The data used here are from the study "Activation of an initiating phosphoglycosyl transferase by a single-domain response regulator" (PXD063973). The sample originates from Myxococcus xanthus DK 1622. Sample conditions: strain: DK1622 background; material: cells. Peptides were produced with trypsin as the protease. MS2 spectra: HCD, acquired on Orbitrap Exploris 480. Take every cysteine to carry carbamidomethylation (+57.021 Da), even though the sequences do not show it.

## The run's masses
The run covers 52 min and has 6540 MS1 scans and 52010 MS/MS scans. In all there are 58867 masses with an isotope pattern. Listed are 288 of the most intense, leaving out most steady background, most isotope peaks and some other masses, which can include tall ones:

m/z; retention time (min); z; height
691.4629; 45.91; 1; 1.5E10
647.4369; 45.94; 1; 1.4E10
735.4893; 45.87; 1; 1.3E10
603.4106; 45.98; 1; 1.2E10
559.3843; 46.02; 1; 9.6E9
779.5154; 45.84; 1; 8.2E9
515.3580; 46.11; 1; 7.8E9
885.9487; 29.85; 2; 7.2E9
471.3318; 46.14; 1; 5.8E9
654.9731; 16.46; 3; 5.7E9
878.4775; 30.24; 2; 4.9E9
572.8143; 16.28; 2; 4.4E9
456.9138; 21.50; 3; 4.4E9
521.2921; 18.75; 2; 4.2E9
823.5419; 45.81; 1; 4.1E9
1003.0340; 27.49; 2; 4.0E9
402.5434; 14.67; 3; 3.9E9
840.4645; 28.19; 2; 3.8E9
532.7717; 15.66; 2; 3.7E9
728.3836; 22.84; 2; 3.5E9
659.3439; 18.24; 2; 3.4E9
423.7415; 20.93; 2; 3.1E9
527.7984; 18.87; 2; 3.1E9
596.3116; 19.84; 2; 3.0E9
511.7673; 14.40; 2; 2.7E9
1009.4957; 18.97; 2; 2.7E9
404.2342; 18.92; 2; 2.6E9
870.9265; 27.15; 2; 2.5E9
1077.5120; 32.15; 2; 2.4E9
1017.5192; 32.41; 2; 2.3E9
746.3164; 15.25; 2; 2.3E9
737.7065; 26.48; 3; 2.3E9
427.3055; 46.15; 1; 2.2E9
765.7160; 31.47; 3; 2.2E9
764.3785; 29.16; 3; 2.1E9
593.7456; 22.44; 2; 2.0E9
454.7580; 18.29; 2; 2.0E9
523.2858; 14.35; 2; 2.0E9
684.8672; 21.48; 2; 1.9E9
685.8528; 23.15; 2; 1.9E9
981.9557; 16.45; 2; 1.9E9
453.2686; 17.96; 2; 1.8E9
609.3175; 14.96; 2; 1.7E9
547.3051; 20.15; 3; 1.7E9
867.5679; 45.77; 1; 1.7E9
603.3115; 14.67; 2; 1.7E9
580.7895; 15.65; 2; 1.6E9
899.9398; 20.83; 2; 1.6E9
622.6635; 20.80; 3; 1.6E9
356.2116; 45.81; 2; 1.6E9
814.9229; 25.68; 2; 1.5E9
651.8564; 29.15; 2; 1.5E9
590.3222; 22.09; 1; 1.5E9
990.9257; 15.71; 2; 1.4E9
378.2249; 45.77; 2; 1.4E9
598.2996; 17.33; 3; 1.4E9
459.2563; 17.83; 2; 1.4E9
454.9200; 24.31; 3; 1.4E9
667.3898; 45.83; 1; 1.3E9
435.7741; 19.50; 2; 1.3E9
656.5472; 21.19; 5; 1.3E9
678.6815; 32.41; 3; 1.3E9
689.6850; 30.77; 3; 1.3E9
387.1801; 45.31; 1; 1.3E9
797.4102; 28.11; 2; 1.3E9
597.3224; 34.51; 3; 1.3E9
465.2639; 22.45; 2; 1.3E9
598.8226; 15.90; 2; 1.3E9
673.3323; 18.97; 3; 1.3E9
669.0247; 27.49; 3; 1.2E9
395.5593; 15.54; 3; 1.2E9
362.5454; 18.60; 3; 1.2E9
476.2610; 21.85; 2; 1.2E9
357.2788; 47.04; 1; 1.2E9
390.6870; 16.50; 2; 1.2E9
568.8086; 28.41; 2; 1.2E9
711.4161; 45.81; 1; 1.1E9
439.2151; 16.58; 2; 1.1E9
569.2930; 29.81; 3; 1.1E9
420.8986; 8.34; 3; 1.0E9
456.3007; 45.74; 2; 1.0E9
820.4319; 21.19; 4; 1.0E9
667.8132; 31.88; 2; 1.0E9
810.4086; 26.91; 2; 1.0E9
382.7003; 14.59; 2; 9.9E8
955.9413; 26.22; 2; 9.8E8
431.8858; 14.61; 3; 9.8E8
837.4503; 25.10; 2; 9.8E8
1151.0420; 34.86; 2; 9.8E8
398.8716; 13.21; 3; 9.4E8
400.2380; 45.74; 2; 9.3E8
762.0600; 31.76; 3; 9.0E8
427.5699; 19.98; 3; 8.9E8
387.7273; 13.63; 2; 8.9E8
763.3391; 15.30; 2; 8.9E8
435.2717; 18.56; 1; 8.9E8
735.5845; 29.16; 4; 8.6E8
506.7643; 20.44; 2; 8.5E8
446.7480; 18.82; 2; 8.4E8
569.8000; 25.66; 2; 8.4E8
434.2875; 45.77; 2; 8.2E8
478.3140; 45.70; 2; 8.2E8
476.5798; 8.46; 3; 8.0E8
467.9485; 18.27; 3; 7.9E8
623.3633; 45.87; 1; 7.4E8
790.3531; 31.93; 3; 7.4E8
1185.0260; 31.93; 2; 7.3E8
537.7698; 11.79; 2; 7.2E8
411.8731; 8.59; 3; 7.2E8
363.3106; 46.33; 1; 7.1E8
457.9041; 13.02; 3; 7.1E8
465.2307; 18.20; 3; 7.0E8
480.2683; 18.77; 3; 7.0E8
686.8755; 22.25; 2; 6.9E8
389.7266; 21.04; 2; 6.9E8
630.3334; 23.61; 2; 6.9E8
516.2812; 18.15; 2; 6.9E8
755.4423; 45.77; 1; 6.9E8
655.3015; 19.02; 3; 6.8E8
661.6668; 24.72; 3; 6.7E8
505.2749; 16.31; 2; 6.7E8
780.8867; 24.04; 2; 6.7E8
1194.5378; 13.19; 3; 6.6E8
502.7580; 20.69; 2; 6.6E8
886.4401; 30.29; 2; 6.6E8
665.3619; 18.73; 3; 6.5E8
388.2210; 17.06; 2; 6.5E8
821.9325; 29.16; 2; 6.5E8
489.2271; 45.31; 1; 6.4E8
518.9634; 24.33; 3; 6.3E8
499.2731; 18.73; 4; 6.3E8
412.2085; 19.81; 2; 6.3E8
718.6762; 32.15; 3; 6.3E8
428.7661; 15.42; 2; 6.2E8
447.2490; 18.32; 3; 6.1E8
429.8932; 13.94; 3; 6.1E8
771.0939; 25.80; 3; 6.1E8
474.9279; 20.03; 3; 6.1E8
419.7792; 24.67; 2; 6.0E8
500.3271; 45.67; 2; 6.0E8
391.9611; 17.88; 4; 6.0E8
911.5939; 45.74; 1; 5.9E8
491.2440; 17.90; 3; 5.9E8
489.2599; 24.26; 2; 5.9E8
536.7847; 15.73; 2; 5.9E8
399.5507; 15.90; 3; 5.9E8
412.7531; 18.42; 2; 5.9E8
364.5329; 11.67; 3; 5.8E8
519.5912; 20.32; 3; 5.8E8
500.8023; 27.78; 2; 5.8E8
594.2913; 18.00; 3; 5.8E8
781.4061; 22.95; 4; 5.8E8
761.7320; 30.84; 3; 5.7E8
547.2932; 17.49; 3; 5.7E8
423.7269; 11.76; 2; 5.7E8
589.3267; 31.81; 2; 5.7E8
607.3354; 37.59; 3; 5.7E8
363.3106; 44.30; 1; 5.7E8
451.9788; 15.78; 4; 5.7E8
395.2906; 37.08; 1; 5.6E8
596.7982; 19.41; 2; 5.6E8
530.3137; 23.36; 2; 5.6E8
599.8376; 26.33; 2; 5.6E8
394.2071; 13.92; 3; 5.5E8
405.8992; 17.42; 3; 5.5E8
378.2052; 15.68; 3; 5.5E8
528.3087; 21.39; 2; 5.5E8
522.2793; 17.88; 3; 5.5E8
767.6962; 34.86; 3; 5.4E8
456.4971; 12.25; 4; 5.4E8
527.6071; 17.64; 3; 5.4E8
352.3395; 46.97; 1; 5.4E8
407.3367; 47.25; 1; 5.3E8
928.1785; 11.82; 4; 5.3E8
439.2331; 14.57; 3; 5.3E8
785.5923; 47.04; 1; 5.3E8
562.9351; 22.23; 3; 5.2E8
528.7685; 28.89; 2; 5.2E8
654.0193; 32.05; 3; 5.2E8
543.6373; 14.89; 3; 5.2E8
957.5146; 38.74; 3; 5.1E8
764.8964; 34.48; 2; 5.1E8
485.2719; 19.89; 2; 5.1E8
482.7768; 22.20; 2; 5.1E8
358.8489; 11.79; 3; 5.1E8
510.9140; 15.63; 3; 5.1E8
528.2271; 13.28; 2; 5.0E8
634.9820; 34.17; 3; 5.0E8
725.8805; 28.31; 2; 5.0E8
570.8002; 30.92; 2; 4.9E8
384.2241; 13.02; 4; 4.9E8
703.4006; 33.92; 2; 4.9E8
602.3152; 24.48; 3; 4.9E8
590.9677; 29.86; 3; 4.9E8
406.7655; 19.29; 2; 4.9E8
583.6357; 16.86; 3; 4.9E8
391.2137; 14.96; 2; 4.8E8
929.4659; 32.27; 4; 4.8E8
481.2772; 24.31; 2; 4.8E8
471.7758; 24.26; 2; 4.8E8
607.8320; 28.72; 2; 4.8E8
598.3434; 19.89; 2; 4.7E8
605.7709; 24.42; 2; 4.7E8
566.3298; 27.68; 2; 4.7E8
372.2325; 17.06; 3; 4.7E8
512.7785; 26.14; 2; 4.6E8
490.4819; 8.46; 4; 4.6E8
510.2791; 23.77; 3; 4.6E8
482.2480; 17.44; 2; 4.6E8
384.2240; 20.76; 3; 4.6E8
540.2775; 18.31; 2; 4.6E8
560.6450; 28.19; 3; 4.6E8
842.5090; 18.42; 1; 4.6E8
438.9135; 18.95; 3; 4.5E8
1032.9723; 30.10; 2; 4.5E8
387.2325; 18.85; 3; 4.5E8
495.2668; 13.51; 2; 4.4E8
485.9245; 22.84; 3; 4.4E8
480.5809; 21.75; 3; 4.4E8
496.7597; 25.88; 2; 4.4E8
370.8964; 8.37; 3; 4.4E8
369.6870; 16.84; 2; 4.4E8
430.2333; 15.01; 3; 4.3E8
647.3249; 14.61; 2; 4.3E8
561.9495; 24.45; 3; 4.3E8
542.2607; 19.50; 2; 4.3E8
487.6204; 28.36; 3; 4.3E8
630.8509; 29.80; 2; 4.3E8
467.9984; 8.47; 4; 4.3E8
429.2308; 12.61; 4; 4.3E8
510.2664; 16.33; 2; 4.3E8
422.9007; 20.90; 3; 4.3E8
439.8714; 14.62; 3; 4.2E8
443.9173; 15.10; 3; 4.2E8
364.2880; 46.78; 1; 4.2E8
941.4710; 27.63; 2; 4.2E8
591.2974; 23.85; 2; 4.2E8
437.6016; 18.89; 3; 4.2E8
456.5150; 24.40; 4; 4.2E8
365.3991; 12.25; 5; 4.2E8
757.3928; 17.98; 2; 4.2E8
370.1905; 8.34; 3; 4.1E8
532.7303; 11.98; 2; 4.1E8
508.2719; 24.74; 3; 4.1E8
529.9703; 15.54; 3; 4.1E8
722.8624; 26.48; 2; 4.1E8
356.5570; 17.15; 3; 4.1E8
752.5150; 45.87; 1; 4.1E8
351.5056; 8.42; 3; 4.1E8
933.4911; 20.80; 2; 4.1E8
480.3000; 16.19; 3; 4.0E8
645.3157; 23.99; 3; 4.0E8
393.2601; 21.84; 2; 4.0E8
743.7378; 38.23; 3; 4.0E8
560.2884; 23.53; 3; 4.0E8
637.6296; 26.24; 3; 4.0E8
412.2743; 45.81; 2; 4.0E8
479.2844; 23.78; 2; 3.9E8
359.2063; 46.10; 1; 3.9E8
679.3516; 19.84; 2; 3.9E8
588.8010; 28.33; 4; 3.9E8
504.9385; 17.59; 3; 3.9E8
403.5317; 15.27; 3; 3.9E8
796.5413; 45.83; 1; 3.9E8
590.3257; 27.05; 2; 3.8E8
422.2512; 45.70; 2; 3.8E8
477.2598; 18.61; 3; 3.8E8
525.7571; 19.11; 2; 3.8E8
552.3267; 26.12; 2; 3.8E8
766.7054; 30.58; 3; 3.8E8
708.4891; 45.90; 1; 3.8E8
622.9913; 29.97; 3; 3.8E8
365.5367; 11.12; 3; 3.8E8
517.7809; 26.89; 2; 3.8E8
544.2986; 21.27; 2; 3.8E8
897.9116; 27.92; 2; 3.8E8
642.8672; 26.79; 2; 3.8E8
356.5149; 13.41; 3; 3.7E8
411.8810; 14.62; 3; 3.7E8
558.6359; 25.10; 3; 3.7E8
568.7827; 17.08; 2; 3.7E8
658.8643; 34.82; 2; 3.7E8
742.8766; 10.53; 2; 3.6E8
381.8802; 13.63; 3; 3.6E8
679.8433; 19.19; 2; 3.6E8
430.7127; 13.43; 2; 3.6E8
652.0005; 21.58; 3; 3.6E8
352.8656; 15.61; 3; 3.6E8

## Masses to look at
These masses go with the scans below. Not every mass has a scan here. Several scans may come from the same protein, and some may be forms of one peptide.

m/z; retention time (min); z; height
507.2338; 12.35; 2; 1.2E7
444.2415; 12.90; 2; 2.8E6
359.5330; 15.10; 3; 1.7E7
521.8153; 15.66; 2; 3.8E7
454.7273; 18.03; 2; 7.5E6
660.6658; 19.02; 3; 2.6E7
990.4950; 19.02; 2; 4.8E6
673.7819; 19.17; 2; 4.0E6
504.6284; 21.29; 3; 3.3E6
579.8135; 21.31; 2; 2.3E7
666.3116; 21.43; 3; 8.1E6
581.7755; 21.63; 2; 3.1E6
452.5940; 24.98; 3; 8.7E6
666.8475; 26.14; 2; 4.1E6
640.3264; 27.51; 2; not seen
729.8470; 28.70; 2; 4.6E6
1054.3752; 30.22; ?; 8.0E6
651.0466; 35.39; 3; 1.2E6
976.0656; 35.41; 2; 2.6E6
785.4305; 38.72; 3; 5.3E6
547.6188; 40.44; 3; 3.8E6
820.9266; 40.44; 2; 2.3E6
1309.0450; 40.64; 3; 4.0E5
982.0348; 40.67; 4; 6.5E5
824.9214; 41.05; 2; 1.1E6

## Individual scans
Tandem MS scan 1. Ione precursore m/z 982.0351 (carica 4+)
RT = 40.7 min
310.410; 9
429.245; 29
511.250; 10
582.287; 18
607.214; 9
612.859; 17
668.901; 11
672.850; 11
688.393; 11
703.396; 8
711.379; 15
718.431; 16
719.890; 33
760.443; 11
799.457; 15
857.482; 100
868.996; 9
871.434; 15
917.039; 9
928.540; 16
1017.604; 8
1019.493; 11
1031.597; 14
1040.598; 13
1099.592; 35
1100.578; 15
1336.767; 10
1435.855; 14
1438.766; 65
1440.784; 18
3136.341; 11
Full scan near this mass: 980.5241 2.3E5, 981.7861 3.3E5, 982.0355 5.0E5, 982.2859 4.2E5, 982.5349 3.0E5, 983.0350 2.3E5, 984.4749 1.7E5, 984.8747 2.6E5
Match: VLTATEALKPQALVVDSIQTMYLPELGNAPGSITQVR via the M+1 peak
Reliability: good
Other possibilities: -
Ions assigned:
703.396 y6
760.443 y7
857.482 y8
429.245 y8++
928.540 y9
1099.592 y11
1438.766 y14
719.890 y14++
799.457 b8
1336.767 b13
668.901 b13++
1435.855 b14
718.431 b14++
868.996 b17++
711.379 y14-NH3++
917.039 b18-NH3++
511.250 PELGN internal
582.287 PELGNA internal

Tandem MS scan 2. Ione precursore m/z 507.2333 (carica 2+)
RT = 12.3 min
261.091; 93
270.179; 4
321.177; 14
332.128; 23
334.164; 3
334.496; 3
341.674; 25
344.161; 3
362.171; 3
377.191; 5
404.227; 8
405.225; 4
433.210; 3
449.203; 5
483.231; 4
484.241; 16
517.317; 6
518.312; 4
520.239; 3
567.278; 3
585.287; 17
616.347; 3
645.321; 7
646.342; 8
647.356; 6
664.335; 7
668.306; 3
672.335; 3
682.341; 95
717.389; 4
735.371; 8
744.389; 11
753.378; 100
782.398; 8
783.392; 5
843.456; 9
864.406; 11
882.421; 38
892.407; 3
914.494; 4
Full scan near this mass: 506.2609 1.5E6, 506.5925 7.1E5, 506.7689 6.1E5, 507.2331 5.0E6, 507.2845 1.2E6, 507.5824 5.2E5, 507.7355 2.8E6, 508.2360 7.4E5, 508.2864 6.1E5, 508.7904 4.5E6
Match: MEAPTYSSK
Reliability: firm
Other possibilities: -
Ions assigned:
321.177 y3
484.241 y4
585.287 y5
682.341 y6
341.674 y6++
753.378 y7
377.191 y7++
882.421 y8
261.091 b2
332.128 b3
567.278 y5-H2O
664.335 y6-H2O
735.371 y7-H2O
864.406 y8-H2O
344.161 PTY-H2O internal
362.171 PTY internal
433.210 APTY internal
449.203 PTYS internal

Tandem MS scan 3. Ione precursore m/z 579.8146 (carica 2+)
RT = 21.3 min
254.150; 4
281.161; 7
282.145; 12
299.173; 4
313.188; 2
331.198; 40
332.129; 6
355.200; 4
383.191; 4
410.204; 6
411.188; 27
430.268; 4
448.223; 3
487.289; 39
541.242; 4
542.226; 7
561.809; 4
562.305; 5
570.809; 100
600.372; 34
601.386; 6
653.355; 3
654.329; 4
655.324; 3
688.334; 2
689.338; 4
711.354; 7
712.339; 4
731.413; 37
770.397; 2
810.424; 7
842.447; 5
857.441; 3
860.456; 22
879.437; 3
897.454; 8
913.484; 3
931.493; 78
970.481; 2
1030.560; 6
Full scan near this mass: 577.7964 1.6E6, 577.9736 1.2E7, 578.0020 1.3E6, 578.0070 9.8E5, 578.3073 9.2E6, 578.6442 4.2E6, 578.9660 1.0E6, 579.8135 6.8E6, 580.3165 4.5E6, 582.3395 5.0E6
Match: QVAEMLGVSPK
Reliability: firm
Other possibilities: -
Ions assigned:
331.198 y3
430.268 y4
487.289 y5
600.372 y6
731.413 y7
860.456 y8
931.493 y9
1030.560 y10
299.173 b3
313.188 y3-H2O
842.447 y8-H2O
913.484 y9-H2O
281.161 b3-H2O
282.145 b3-NH3
410.204 b4-H2O
411.188 b4-NH3
541.242 b5-H2O
542.226 b5-NH3
654.329 b6-H2O
711.354 b7-H2O
712.339 b7-NH3
810.424 b8-H2O
897.454 b9-H2O
570.809 prec-H2O++
332.129 AEM internal

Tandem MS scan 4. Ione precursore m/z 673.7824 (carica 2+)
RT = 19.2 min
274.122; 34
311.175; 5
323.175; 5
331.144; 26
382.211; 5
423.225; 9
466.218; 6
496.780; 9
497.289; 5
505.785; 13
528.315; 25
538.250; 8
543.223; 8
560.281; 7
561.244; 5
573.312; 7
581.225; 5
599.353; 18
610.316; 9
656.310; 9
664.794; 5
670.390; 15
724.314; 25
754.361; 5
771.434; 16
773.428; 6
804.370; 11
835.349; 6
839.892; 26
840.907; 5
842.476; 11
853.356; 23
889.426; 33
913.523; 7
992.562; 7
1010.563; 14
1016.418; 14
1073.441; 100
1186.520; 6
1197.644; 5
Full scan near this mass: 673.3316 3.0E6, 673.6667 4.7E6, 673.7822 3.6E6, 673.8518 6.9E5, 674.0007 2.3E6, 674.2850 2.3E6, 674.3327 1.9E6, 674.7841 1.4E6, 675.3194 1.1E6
Match: CLGYEGEDFEK
Reliability: firm
Other possibilities: -
Ions assigned:
423.225 y3
538.250 y4
724.314 y6
853.356 y7
1016.418 y8
1073.441 y9
1186.520 y10
274.122 b2
331.144 b3
835.349 y7-H2O
Likely co-fragmented peptide: GFSTDEAAASAPAATAAPAAAAK/3 at m/z 673.33, with y6 528.315, y7 599.353, y8 670.390, y9 771.434, y10 842.476, y12 1010.563

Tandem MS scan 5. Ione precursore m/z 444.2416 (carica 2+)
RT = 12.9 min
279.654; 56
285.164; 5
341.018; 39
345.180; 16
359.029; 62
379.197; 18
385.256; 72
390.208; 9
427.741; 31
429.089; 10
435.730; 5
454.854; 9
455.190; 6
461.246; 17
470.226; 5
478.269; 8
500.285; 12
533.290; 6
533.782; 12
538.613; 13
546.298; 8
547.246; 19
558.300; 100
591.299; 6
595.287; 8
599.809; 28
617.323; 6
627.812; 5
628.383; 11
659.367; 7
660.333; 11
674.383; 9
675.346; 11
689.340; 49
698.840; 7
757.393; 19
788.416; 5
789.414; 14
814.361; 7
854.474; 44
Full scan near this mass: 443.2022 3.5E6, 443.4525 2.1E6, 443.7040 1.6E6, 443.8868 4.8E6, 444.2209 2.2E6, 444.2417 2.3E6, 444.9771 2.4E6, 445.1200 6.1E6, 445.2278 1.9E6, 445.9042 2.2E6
Match: VVMPAGSAR
Reliability: firm
Other possibilities: -
Ions assigned:
390.208 y4
461.246 y5
558.300 y6
279.654 y6++
689.340 y7
345.180 y7++
788.416 y8
435.730 prec-NH3++

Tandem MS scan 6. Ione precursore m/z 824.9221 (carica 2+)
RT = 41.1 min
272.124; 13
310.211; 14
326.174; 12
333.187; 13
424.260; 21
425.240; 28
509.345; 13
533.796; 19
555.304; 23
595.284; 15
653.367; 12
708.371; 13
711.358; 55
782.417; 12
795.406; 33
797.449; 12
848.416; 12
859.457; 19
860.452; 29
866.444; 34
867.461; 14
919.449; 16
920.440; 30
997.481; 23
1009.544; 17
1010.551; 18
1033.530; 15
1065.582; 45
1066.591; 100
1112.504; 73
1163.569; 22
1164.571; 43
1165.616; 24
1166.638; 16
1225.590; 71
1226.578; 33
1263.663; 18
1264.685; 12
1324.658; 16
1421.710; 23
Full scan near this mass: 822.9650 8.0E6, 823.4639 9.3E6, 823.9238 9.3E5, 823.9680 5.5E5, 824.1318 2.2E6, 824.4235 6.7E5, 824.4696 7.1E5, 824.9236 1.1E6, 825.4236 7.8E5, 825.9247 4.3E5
Match: GGLPVIDMASLFDASR
Reliability: firm
Other possibilities: -
Ions assigned:
333.187 y3
595.284 y5
708.371 y6
795.406 y7
866.444 y8
997.481 y9
1112.504 y10
1225.590 y11
1324.658 y12
1421.710 y13
711.358 y13++
424.260 b5
848.416 y8-H2O
310.211 LPV internal
425.240 PVID internal

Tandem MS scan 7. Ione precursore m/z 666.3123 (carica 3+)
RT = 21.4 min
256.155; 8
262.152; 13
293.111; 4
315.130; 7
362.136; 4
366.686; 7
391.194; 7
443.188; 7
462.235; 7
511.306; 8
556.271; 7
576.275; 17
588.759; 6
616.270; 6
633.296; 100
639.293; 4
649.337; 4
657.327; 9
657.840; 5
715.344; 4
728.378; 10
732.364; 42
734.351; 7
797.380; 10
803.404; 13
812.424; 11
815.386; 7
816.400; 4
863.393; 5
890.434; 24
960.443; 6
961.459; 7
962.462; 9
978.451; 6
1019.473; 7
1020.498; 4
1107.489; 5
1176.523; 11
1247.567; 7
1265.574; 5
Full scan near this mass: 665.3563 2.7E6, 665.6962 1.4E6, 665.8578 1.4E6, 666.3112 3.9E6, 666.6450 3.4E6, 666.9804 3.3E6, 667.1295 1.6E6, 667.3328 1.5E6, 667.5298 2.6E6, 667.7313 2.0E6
Match: AANDGVSSNFAAATQWEQK via the M+2 peak
Reliability: fair
Other possibilities: -
Ions assigned:
890.434 y7
961.459 y8
734.351 y13++
962.462 y18++
1176.523 b13

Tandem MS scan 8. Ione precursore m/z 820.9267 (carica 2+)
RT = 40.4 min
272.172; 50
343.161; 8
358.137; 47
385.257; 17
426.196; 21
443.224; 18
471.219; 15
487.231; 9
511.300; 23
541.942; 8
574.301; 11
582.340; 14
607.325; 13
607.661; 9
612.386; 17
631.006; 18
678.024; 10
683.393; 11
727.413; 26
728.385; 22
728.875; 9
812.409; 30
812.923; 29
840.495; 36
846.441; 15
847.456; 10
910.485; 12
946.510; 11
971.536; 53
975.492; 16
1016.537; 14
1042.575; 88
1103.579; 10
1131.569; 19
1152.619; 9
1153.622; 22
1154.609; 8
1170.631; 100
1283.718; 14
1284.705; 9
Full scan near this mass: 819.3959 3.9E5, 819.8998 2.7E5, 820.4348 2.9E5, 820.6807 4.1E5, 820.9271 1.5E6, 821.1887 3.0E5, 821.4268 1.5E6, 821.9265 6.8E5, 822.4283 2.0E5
Match: GANDIQAMIDNILPR
Reliability: firm
Other possibilities: -
Ions assigned:
272.172 y2
385.257 y3
612.386 y5
727.413 y6
840.495 y7
971.536 y8
1042.575 y9
1170.631 y10
1283.718 y11
358.137 b4
471.219 b5
1152.619 y10-H2O
443.224 a5
812.409 prec-NH3++
343.161 NDI internal

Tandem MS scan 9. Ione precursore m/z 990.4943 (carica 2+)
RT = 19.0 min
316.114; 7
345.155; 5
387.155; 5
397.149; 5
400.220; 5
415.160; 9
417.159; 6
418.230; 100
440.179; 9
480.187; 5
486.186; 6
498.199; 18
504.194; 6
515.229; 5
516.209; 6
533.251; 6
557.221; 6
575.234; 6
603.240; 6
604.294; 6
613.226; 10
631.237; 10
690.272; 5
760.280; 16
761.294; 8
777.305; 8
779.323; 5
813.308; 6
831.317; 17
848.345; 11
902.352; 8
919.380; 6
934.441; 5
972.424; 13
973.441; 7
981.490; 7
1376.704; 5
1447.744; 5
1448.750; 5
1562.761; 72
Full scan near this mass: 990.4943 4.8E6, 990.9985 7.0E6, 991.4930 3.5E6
Match: FAQASSEGRPVFVADPSSK
Reliability: tentative
Other possibilities: -
Ions assigned:
418.230 y4
533.251 y5
604.294 y6
934.441 b9
1376.704 b13
1447.744 b14
1562.761 b15
400.220 y4-H2O
981.490 prec-H2O++
1448.750 b14 isotope

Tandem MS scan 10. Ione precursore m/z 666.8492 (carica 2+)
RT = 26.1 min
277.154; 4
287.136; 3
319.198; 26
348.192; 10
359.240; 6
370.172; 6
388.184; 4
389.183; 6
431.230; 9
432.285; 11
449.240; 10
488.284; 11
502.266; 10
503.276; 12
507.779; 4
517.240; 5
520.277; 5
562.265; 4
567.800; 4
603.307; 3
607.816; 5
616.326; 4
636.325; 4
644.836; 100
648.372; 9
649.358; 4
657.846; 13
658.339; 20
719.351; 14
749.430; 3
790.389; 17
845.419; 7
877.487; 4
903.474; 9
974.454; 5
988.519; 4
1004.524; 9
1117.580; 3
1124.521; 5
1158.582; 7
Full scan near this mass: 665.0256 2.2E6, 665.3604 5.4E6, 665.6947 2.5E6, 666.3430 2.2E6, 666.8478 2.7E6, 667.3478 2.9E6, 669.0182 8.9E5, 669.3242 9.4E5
Match: AGSLTLAGMDAVAR
Reliability: good
Other possibilities: -
Ions assigned:
719.351 y7
790.389 y8
903.474 y9
1004.524 y10
1158.582 b13
657.846 prec-H2O++
658.339 prec-NH3++

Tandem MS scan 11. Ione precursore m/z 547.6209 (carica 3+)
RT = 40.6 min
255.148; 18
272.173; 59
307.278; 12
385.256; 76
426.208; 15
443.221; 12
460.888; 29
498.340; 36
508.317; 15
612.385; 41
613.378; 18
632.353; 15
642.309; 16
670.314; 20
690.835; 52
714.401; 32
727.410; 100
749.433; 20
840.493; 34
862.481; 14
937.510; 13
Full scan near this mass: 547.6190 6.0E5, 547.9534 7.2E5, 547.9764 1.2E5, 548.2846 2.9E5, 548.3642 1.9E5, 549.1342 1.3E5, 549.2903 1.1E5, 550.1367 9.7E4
The same neutral mass as scan 8, at another charge and at about the same time. Recurring here: that scan's y2, y3, y5, y6 and y7.
Match: GANDIQAMIDNILPR
Reliability: firm
Other possibilities: -
Ions assigned:
272.173 y2
385.256 y3
498.340 y4
612.385 y5
727.410 y6
840.493 y7
670.314 b7
255.148 y2-NH3

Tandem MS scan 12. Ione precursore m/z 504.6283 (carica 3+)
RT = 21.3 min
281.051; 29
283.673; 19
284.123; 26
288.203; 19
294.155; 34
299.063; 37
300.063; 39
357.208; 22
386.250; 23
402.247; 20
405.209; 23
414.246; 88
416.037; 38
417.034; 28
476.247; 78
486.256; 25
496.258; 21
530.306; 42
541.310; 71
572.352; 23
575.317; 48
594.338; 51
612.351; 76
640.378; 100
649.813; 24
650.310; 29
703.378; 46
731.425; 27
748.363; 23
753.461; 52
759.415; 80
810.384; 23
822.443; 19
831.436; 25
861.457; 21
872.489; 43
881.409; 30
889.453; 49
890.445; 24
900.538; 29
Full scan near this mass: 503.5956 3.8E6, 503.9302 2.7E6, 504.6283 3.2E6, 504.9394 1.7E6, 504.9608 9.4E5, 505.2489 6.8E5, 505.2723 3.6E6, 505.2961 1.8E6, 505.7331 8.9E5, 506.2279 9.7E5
Match: RTGVPTFLVGHVTK
Reliability: good
Other possibilities: -
Ions assigned:
541.310 y5
640.378 y6
753.461 y7
900.538 y8
414.246 b4
612.351 b6
759.415 b7
594.338 b6-H2O
386.250 a4
731.425 a7
294.155 VGH internal
Likely co-fragmented peptide: VVPDASLQQVATER/3 at m/z 504.94, with y3 405.209, y4 476.247, y5 575.317, y6 703.378, y7 831.436

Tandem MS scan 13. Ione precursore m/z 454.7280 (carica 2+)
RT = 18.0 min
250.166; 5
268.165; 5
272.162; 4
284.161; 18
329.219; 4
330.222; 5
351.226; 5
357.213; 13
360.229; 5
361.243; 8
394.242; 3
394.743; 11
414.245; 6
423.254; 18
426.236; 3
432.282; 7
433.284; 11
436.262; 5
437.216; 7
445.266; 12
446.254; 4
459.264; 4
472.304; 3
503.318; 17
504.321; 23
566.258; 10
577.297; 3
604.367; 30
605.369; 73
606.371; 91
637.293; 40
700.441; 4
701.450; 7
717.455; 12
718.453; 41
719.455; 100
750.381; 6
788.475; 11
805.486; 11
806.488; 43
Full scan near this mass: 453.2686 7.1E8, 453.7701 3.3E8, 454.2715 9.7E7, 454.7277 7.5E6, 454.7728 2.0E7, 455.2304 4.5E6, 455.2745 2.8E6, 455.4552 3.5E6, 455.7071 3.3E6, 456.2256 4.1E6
Match: TGIAEFDR
Reliability: good
Other possibilities: -
Ions assigned:
437.216 y3
566.258 y4
637.293 y5
750.381 y6
272.162 b3
Likely co-fragmented peptide: TSLTAAITK/2 at m/z 453.27, with y3 361.243, y4 432.282, y5 503.318, y6 604.367, y7 717.455

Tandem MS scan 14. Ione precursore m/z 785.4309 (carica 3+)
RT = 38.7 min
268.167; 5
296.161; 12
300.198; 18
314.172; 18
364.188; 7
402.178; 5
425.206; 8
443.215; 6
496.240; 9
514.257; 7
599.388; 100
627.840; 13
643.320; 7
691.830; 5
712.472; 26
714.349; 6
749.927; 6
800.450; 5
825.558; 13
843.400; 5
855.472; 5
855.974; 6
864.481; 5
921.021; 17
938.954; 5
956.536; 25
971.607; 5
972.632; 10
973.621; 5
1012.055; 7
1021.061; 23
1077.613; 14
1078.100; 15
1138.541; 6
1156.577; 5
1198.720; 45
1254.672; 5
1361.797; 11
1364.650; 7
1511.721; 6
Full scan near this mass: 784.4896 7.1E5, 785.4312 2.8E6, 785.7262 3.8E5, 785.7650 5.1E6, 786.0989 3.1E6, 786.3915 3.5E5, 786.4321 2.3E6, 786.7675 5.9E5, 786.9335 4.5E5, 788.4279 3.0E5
Match: EALEALQTHYPEFLLPTIIR
Reliability: firm
Other possibilities: -
Ions assigned:
599.388 y5
300.198 y5++
712.472 y6
825.558 y7
972.632 y8
1198.720 y10
1361.797 y11
749.927 y12++
800.450 y13++
864.481 y14++
921.021 y15++
956.536 y16++
1021.061 y17++
1077.613 y18++
314.172 b3
443.215 b4
514.257 b5
1156.577 b10
691.830 b12++
855.472 y14-H2O++
855.974 y14-NH3++
1012.055 y17-H2O++
296.161 b3-H2O
425.206 b4-H2O
496.240 b5-H2O
1364.650 b12-H2O
1511.721 b13-H2O
402.178 THY internal

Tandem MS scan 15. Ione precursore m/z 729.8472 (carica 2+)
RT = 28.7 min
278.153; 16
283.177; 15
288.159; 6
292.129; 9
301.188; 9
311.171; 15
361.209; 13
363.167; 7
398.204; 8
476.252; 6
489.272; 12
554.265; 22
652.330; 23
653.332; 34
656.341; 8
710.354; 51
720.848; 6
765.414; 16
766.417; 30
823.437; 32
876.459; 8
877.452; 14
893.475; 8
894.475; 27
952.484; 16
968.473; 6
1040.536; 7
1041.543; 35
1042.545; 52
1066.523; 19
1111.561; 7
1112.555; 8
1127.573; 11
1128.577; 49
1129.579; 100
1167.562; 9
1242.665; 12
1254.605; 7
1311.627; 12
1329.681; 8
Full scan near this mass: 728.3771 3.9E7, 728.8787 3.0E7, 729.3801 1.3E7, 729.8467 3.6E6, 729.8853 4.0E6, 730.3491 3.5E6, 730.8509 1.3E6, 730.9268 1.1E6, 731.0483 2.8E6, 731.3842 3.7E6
Match: FGSTNEIGVFEMK
Reliability: firm
Other possibilities: -
Ions assigned:
278.153 y2
554.265 y4
653.332 y5
710.354 y6
823.437 y7
952.484 y8
1066.523 y9
1167.562 y10
1254.605 y11
1311.627 y12
292.129 b3
720.848 prec-H2O++

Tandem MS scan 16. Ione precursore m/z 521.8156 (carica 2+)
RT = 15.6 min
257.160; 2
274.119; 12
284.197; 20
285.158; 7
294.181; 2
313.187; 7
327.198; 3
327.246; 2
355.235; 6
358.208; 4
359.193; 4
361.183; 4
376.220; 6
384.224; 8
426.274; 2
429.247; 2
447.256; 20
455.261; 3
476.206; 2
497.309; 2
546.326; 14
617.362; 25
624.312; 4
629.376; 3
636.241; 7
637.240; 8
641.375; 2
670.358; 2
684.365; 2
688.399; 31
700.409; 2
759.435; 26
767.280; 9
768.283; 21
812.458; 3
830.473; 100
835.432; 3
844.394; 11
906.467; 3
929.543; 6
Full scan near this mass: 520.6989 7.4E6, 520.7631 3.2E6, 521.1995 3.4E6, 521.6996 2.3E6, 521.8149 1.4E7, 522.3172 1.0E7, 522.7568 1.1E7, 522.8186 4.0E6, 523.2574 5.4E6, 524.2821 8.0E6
Match: LVAAAAVAQTK
Reliability: firm
Other possibilities: -
Ions assigned:
376.220 y3
447.256 y4
546.326 y5
617.362 y6
688.399 y7
759.435 y8
830.473 y9
929.543 y10
284.197 b3
355.235 b4
426.274 b5
497.309 b6
358.208 y3-H2O
359.193 y3-NH3
429.247 y4-H2O
812.458 y9-H2O
285.158 AAAA internal
313.187 VAAA internal

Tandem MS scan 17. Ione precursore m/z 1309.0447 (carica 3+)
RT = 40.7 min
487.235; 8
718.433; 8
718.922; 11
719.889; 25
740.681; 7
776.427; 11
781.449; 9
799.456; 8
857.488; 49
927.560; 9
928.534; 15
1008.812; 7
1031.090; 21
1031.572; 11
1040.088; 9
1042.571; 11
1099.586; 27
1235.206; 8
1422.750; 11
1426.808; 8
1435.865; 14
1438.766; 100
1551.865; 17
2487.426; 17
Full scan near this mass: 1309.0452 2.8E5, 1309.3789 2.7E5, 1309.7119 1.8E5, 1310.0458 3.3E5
Match: VLTATEALKPQALVVDSIQTMYLPELGNAPGSITQVR via the M+1 peak
Reliability: good
Other possibilities: -
Ions assigned:
857.488 y8
928.534 y9
1042.571 y10
1099.586 y11
1438.766 y14
719.889 y14++
1551.865 y15
776.427 y15++
799.456 b8
927.560 b9
1435.865 b14
718.433 b14++
1040.088 b20++
781.449 b8-H2O
1031.090 b20-H2O++
1031.572 b20-NH3++

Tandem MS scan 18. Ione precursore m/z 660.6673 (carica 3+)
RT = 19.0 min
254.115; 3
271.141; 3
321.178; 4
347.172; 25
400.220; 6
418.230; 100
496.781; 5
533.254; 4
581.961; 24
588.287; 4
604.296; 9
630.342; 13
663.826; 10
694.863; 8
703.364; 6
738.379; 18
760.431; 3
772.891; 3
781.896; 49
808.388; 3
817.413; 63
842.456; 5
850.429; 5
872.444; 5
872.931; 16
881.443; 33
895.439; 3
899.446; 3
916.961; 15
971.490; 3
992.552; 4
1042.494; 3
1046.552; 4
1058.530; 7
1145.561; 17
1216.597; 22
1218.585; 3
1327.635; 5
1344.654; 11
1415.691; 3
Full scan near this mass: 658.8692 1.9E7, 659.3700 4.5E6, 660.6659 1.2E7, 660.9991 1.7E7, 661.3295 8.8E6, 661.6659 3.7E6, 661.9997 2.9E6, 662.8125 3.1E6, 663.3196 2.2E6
Match: FAQASSEGRPVFVADPSSK
Reliability: firm
Other possibilities: -
Ions assigned:
321.178 y3
418.230 y4
533.254 y5
604.296 y6
703.364 y7
850.429 y8
1046.552 y10
630.342 y12++
694.863 y13++
738.379 y14++
817.413 y16++
881.443 y17++
916.961 y18++
347.172 b3
400.220 y4-H2O
872.444 y17-H2O++
872.931 y17-NH3++
271.141 AQA internal

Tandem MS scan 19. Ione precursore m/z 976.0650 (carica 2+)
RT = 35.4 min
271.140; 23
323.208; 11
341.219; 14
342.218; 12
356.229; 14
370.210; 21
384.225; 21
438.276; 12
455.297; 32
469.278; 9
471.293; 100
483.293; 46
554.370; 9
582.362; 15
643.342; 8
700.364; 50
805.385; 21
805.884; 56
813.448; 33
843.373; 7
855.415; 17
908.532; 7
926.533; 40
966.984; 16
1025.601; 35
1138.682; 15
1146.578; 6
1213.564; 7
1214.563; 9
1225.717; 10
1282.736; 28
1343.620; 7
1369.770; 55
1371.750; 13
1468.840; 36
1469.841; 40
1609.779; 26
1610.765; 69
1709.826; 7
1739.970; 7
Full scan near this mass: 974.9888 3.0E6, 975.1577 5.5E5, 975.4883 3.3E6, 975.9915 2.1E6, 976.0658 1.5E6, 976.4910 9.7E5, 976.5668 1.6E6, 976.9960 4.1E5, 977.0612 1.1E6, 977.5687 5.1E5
Match: VLGGGVVSGSIVLLGGDPGIGK
Reliability: firm
Other possibilities: -
Ions assigned:
471.293 y5
643.342 y7
700.364 y8
1225.717 y13
1282.736 y14
1369.770 y15
1468.840 y16
384.225 b5
483.293 b6
582.362 b7
813.448 b10
926.533 b11
1025.601 b12
1138.682 b13
356.229 y4-H2O
455.297 a6
554.370 a7
271.140 GGGV internal
341.219 LLGG internal
1469.841 y16 isotope

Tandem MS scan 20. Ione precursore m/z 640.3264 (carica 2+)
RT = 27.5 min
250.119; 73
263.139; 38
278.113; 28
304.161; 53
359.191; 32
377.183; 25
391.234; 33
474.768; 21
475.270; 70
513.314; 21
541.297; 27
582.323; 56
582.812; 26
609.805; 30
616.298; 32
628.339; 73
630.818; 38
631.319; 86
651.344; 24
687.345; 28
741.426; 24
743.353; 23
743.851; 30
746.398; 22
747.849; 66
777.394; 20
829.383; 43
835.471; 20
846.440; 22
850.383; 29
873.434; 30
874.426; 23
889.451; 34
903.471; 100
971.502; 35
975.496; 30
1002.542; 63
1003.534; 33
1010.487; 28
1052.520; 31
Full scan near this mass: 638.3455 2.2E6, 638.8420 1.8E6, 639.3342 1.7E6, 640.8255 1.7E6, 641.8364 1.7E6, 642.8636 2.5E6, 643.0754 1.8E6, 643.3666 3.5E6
Match: NYVGQMEALVR
Reliability: good
Other possibilities: -
Ions assigned:
846.440 y7
903.471 y8
1002.542 y9
278.113 b2
377.183 b3
250.119 a2
631.319 prec-H2O++

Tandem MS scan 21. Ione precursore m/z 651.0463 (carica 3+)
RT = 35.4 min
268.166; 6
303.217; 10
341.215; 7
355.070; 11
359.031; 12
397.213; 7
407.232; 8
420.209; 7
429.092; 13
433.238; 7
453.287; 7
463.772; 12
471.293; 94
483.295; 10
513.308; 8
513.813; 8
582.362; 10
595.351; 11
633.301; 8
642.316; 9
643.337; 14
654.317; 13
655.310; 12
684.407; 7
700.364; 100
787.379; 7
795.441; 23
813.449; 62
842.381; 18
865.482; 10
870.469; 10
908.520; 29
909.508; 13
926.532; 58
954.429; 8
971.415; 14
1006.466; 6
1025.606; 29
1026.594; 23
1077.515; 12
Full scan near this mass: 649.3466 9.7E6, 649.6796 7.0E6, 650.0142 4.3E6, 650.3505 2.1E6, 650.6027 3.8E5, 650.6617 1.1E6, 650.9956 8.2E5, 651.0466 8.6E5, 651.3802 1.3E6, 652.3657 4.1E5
The same neutral mass as scan 19, at another charge and at about the same time. Recurring here: that scan's b6, b7, b10, b11, b12, y5, y7 and y8.
Match: VLGGGVVSGSIVLLGGDPGIGK
Reliability: good
Other possibilities: -
Ions assigned:
471.293 y5
643.337 y7
700.364 y8
407.232 y9++
463.772 y10++
513.308 y11++
483.295 b6
582.362 b7
813.449 b10
926.532 b11
1025.606 b12
909.508 y10-NH3
795.441 b10-H2O
908.520 b11-H2O
268.166 PGI internal
513.813 y11++ isotope

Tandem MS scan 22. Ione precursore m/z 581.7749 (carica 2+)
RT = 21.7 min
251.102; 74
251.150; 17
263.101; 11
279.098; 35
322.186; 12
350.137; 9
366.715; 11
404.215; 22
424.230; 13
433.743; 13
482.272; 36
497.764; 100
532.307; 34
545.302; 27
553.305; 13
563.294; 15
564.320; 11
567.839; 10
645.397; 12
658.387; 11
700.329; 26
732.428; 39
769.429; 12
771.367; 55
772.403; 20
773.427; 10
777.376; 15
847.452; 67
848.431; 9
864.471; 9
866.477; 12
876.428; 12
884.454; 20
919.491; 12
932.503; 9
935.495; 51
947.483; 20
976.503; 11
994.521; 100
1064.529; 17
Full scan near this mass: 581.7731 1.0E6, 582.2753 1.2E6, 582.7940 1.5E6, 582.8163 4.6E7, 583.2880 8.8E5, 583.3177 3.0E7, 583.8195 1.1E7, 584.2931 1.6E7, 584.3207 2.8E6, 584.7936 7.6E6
Match: unidentified

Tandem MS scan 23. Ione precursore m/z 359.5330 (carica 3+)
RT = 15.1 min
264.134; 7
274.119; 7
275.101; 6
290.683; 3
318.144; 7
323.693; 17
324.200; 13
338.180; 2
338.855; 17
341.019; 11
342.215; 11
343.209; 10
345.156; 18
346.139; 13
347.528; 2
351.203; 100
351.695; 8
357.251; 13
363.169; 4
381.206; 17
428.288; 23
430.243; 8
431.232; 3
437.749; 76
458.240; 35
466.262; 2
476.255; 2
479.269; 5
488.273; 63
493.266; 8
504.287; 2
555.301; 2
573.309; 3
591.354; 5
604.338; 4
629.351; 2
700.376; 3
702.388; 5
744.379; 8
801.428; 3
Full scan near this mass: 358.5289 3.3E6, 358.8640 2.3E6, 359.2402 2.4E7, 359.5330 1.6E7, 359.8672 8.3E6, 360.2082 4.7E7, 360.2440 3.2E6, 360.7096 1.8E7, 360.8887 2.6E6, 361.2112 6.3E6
Match: TTLDRFPAR
Reliability: firm
Other possibilities: -
Ions assigned:
343.209 y3
323.693 y5++
381.206 y6++
437.749 y7++
488.273 y8++
629.351 y5-NH3
744.379 y6-NH3
479.269 y8-H2O++

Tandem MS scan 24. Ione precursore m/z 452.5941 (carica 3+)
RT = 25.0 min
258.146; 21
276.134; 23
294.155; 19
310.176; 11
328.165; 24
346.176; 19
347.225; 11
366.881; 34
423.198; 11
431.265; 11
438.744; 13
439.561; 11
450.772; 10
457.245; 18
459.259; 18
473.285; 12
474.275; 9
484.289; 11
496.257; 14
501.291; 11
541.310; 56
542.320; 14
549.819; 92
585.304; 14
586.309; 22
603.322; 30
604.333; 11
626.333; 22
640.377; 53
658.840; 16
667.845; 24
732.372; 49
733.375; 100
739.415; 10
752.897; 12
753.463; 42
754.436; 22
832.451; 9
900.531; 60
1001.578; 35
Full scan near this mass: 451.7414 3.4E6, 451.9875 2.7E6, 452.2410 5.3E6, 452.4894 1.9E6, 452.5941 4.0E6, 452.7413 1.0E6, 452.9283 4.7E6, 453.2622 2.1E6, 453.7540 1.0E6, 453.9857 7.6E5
Against scan 12, the neutral mass is about 156.10 Da lighter. Shared peaks include that scan's y5, y6, y7 and y8. Moved by the same mass: that scan's b4 to 258.146 (b3 here), b7 to 603.322 (b6 here).
Match: TGVPTFLVGHVTK
Reliability: firm
Other possibilities: -
Ions assigned:
347.225 y3
484.289 y4
541.310 y5
640.377 y6
753.463 y7
900.531 y8
450.772 y8++
1001.578 y9
501.291 y9++
549.819 y10++
366.881 y10+++
258.146 b3
603.322 b6
585.304 b6-H2O
294.155 VGH internal
328.165 PTF-H2O internal
346.176 PTF internal
459.259 PTFL internal

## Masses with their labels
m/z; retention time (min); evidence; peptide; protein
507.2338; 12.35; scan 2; MEAPTYSSK; pomZ
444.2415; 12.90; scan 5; VVMPAGSAR; radA
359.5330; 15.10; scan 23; TTLDRFPAR; pomZ
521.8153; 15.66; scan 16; LVAAAAVAQTK; pomZ
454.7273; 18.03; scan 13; TGIAEFDR; radA
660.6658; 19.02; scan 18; FAQASSEGRPVFVADPSSK; pomZ
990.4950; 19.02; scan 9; FAQASSEGRPVFVADPSSK (uncertain); pomZ, if the peptide is right
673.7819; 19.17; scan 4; CLGYEGEDFEK; pomZ
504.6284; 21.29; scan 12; RTGVPTFLVGHVTK; radA
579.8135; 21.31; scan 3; QVAEMLGVSPK; pomZ
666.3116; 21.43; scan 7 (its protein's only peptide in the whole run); AANDGVSSNFAAATQWEQK via the M+2 peak (uncertain); Lipoprotein (Q1DE25), if the peptide is right (rests on one peptide)
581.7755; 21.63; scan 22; unknown; -
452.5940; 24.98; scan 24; TGVPTFLVGHVTK; radA
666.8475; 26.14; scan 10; AGSLTLAGMDAVAR; Methyltransferase (Q1D3K8)
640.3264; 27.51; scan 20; NYVGQMEALVR; Methyltransferase (Q1D3K8)
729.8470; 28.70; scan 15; FGSTNEIGVFEMK; radA
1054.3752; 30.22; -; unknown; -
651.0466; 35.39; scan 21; VLGGGVVSGSIVLLGGDPGIGK; radA
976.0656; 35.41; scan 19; VLGGGVVSGSIVLLGGDPGIGK; radA
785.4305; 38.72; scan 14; EALEALQTHYPEFLLPTIIR; pomZ
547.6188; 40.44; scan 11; GANDIQAMIDNILPR; pomZ
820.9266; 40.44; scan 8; GANDIQAMIDNILPR; pomZ
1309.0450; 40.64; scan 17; VLTATEALKPQALVVDSIQTMYLPELGNAPGSITQVR via the M+1 peak; radA
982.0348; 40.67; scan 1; VLTATEALKPQALVVDSIQTMYLPELGNAPGSITQVR via the M+1 peak; radA
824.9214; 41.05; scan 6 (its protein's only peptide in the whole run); GGLPVIDMASLFDASR; 2-oxoglutarate-dependent ethylene/succinate-forming enzyme (Q1DG52) (rests on one peptide)

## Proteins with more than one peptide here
- Scans 1, 5, 12, 13, 15, 17, 19, 21 and 24: 7 peptides of DNA repair protein RadA (radA, Q1DCW0). These scans cover residues 73-102, 156-192, 204-217, 255-267 and 421-429 of its 455 residues.
- Scans 2, 3, 4, 8, 11, 14, 16, 18 and 23: 8 peptides of Cell division protein PomZ (pomZ, Q1DEM0). These scans cover residues 1-20, 41-49, 98-108, 245-264 and 269-313 of its 319 residues. Scan 9 may belong here too.
- Scans 10 and 20: 2 peptides of Methyltransferase (MXAN_4597, Q1D3K8). These scans cover residues 277-290 and 535-545 of its 559 residues.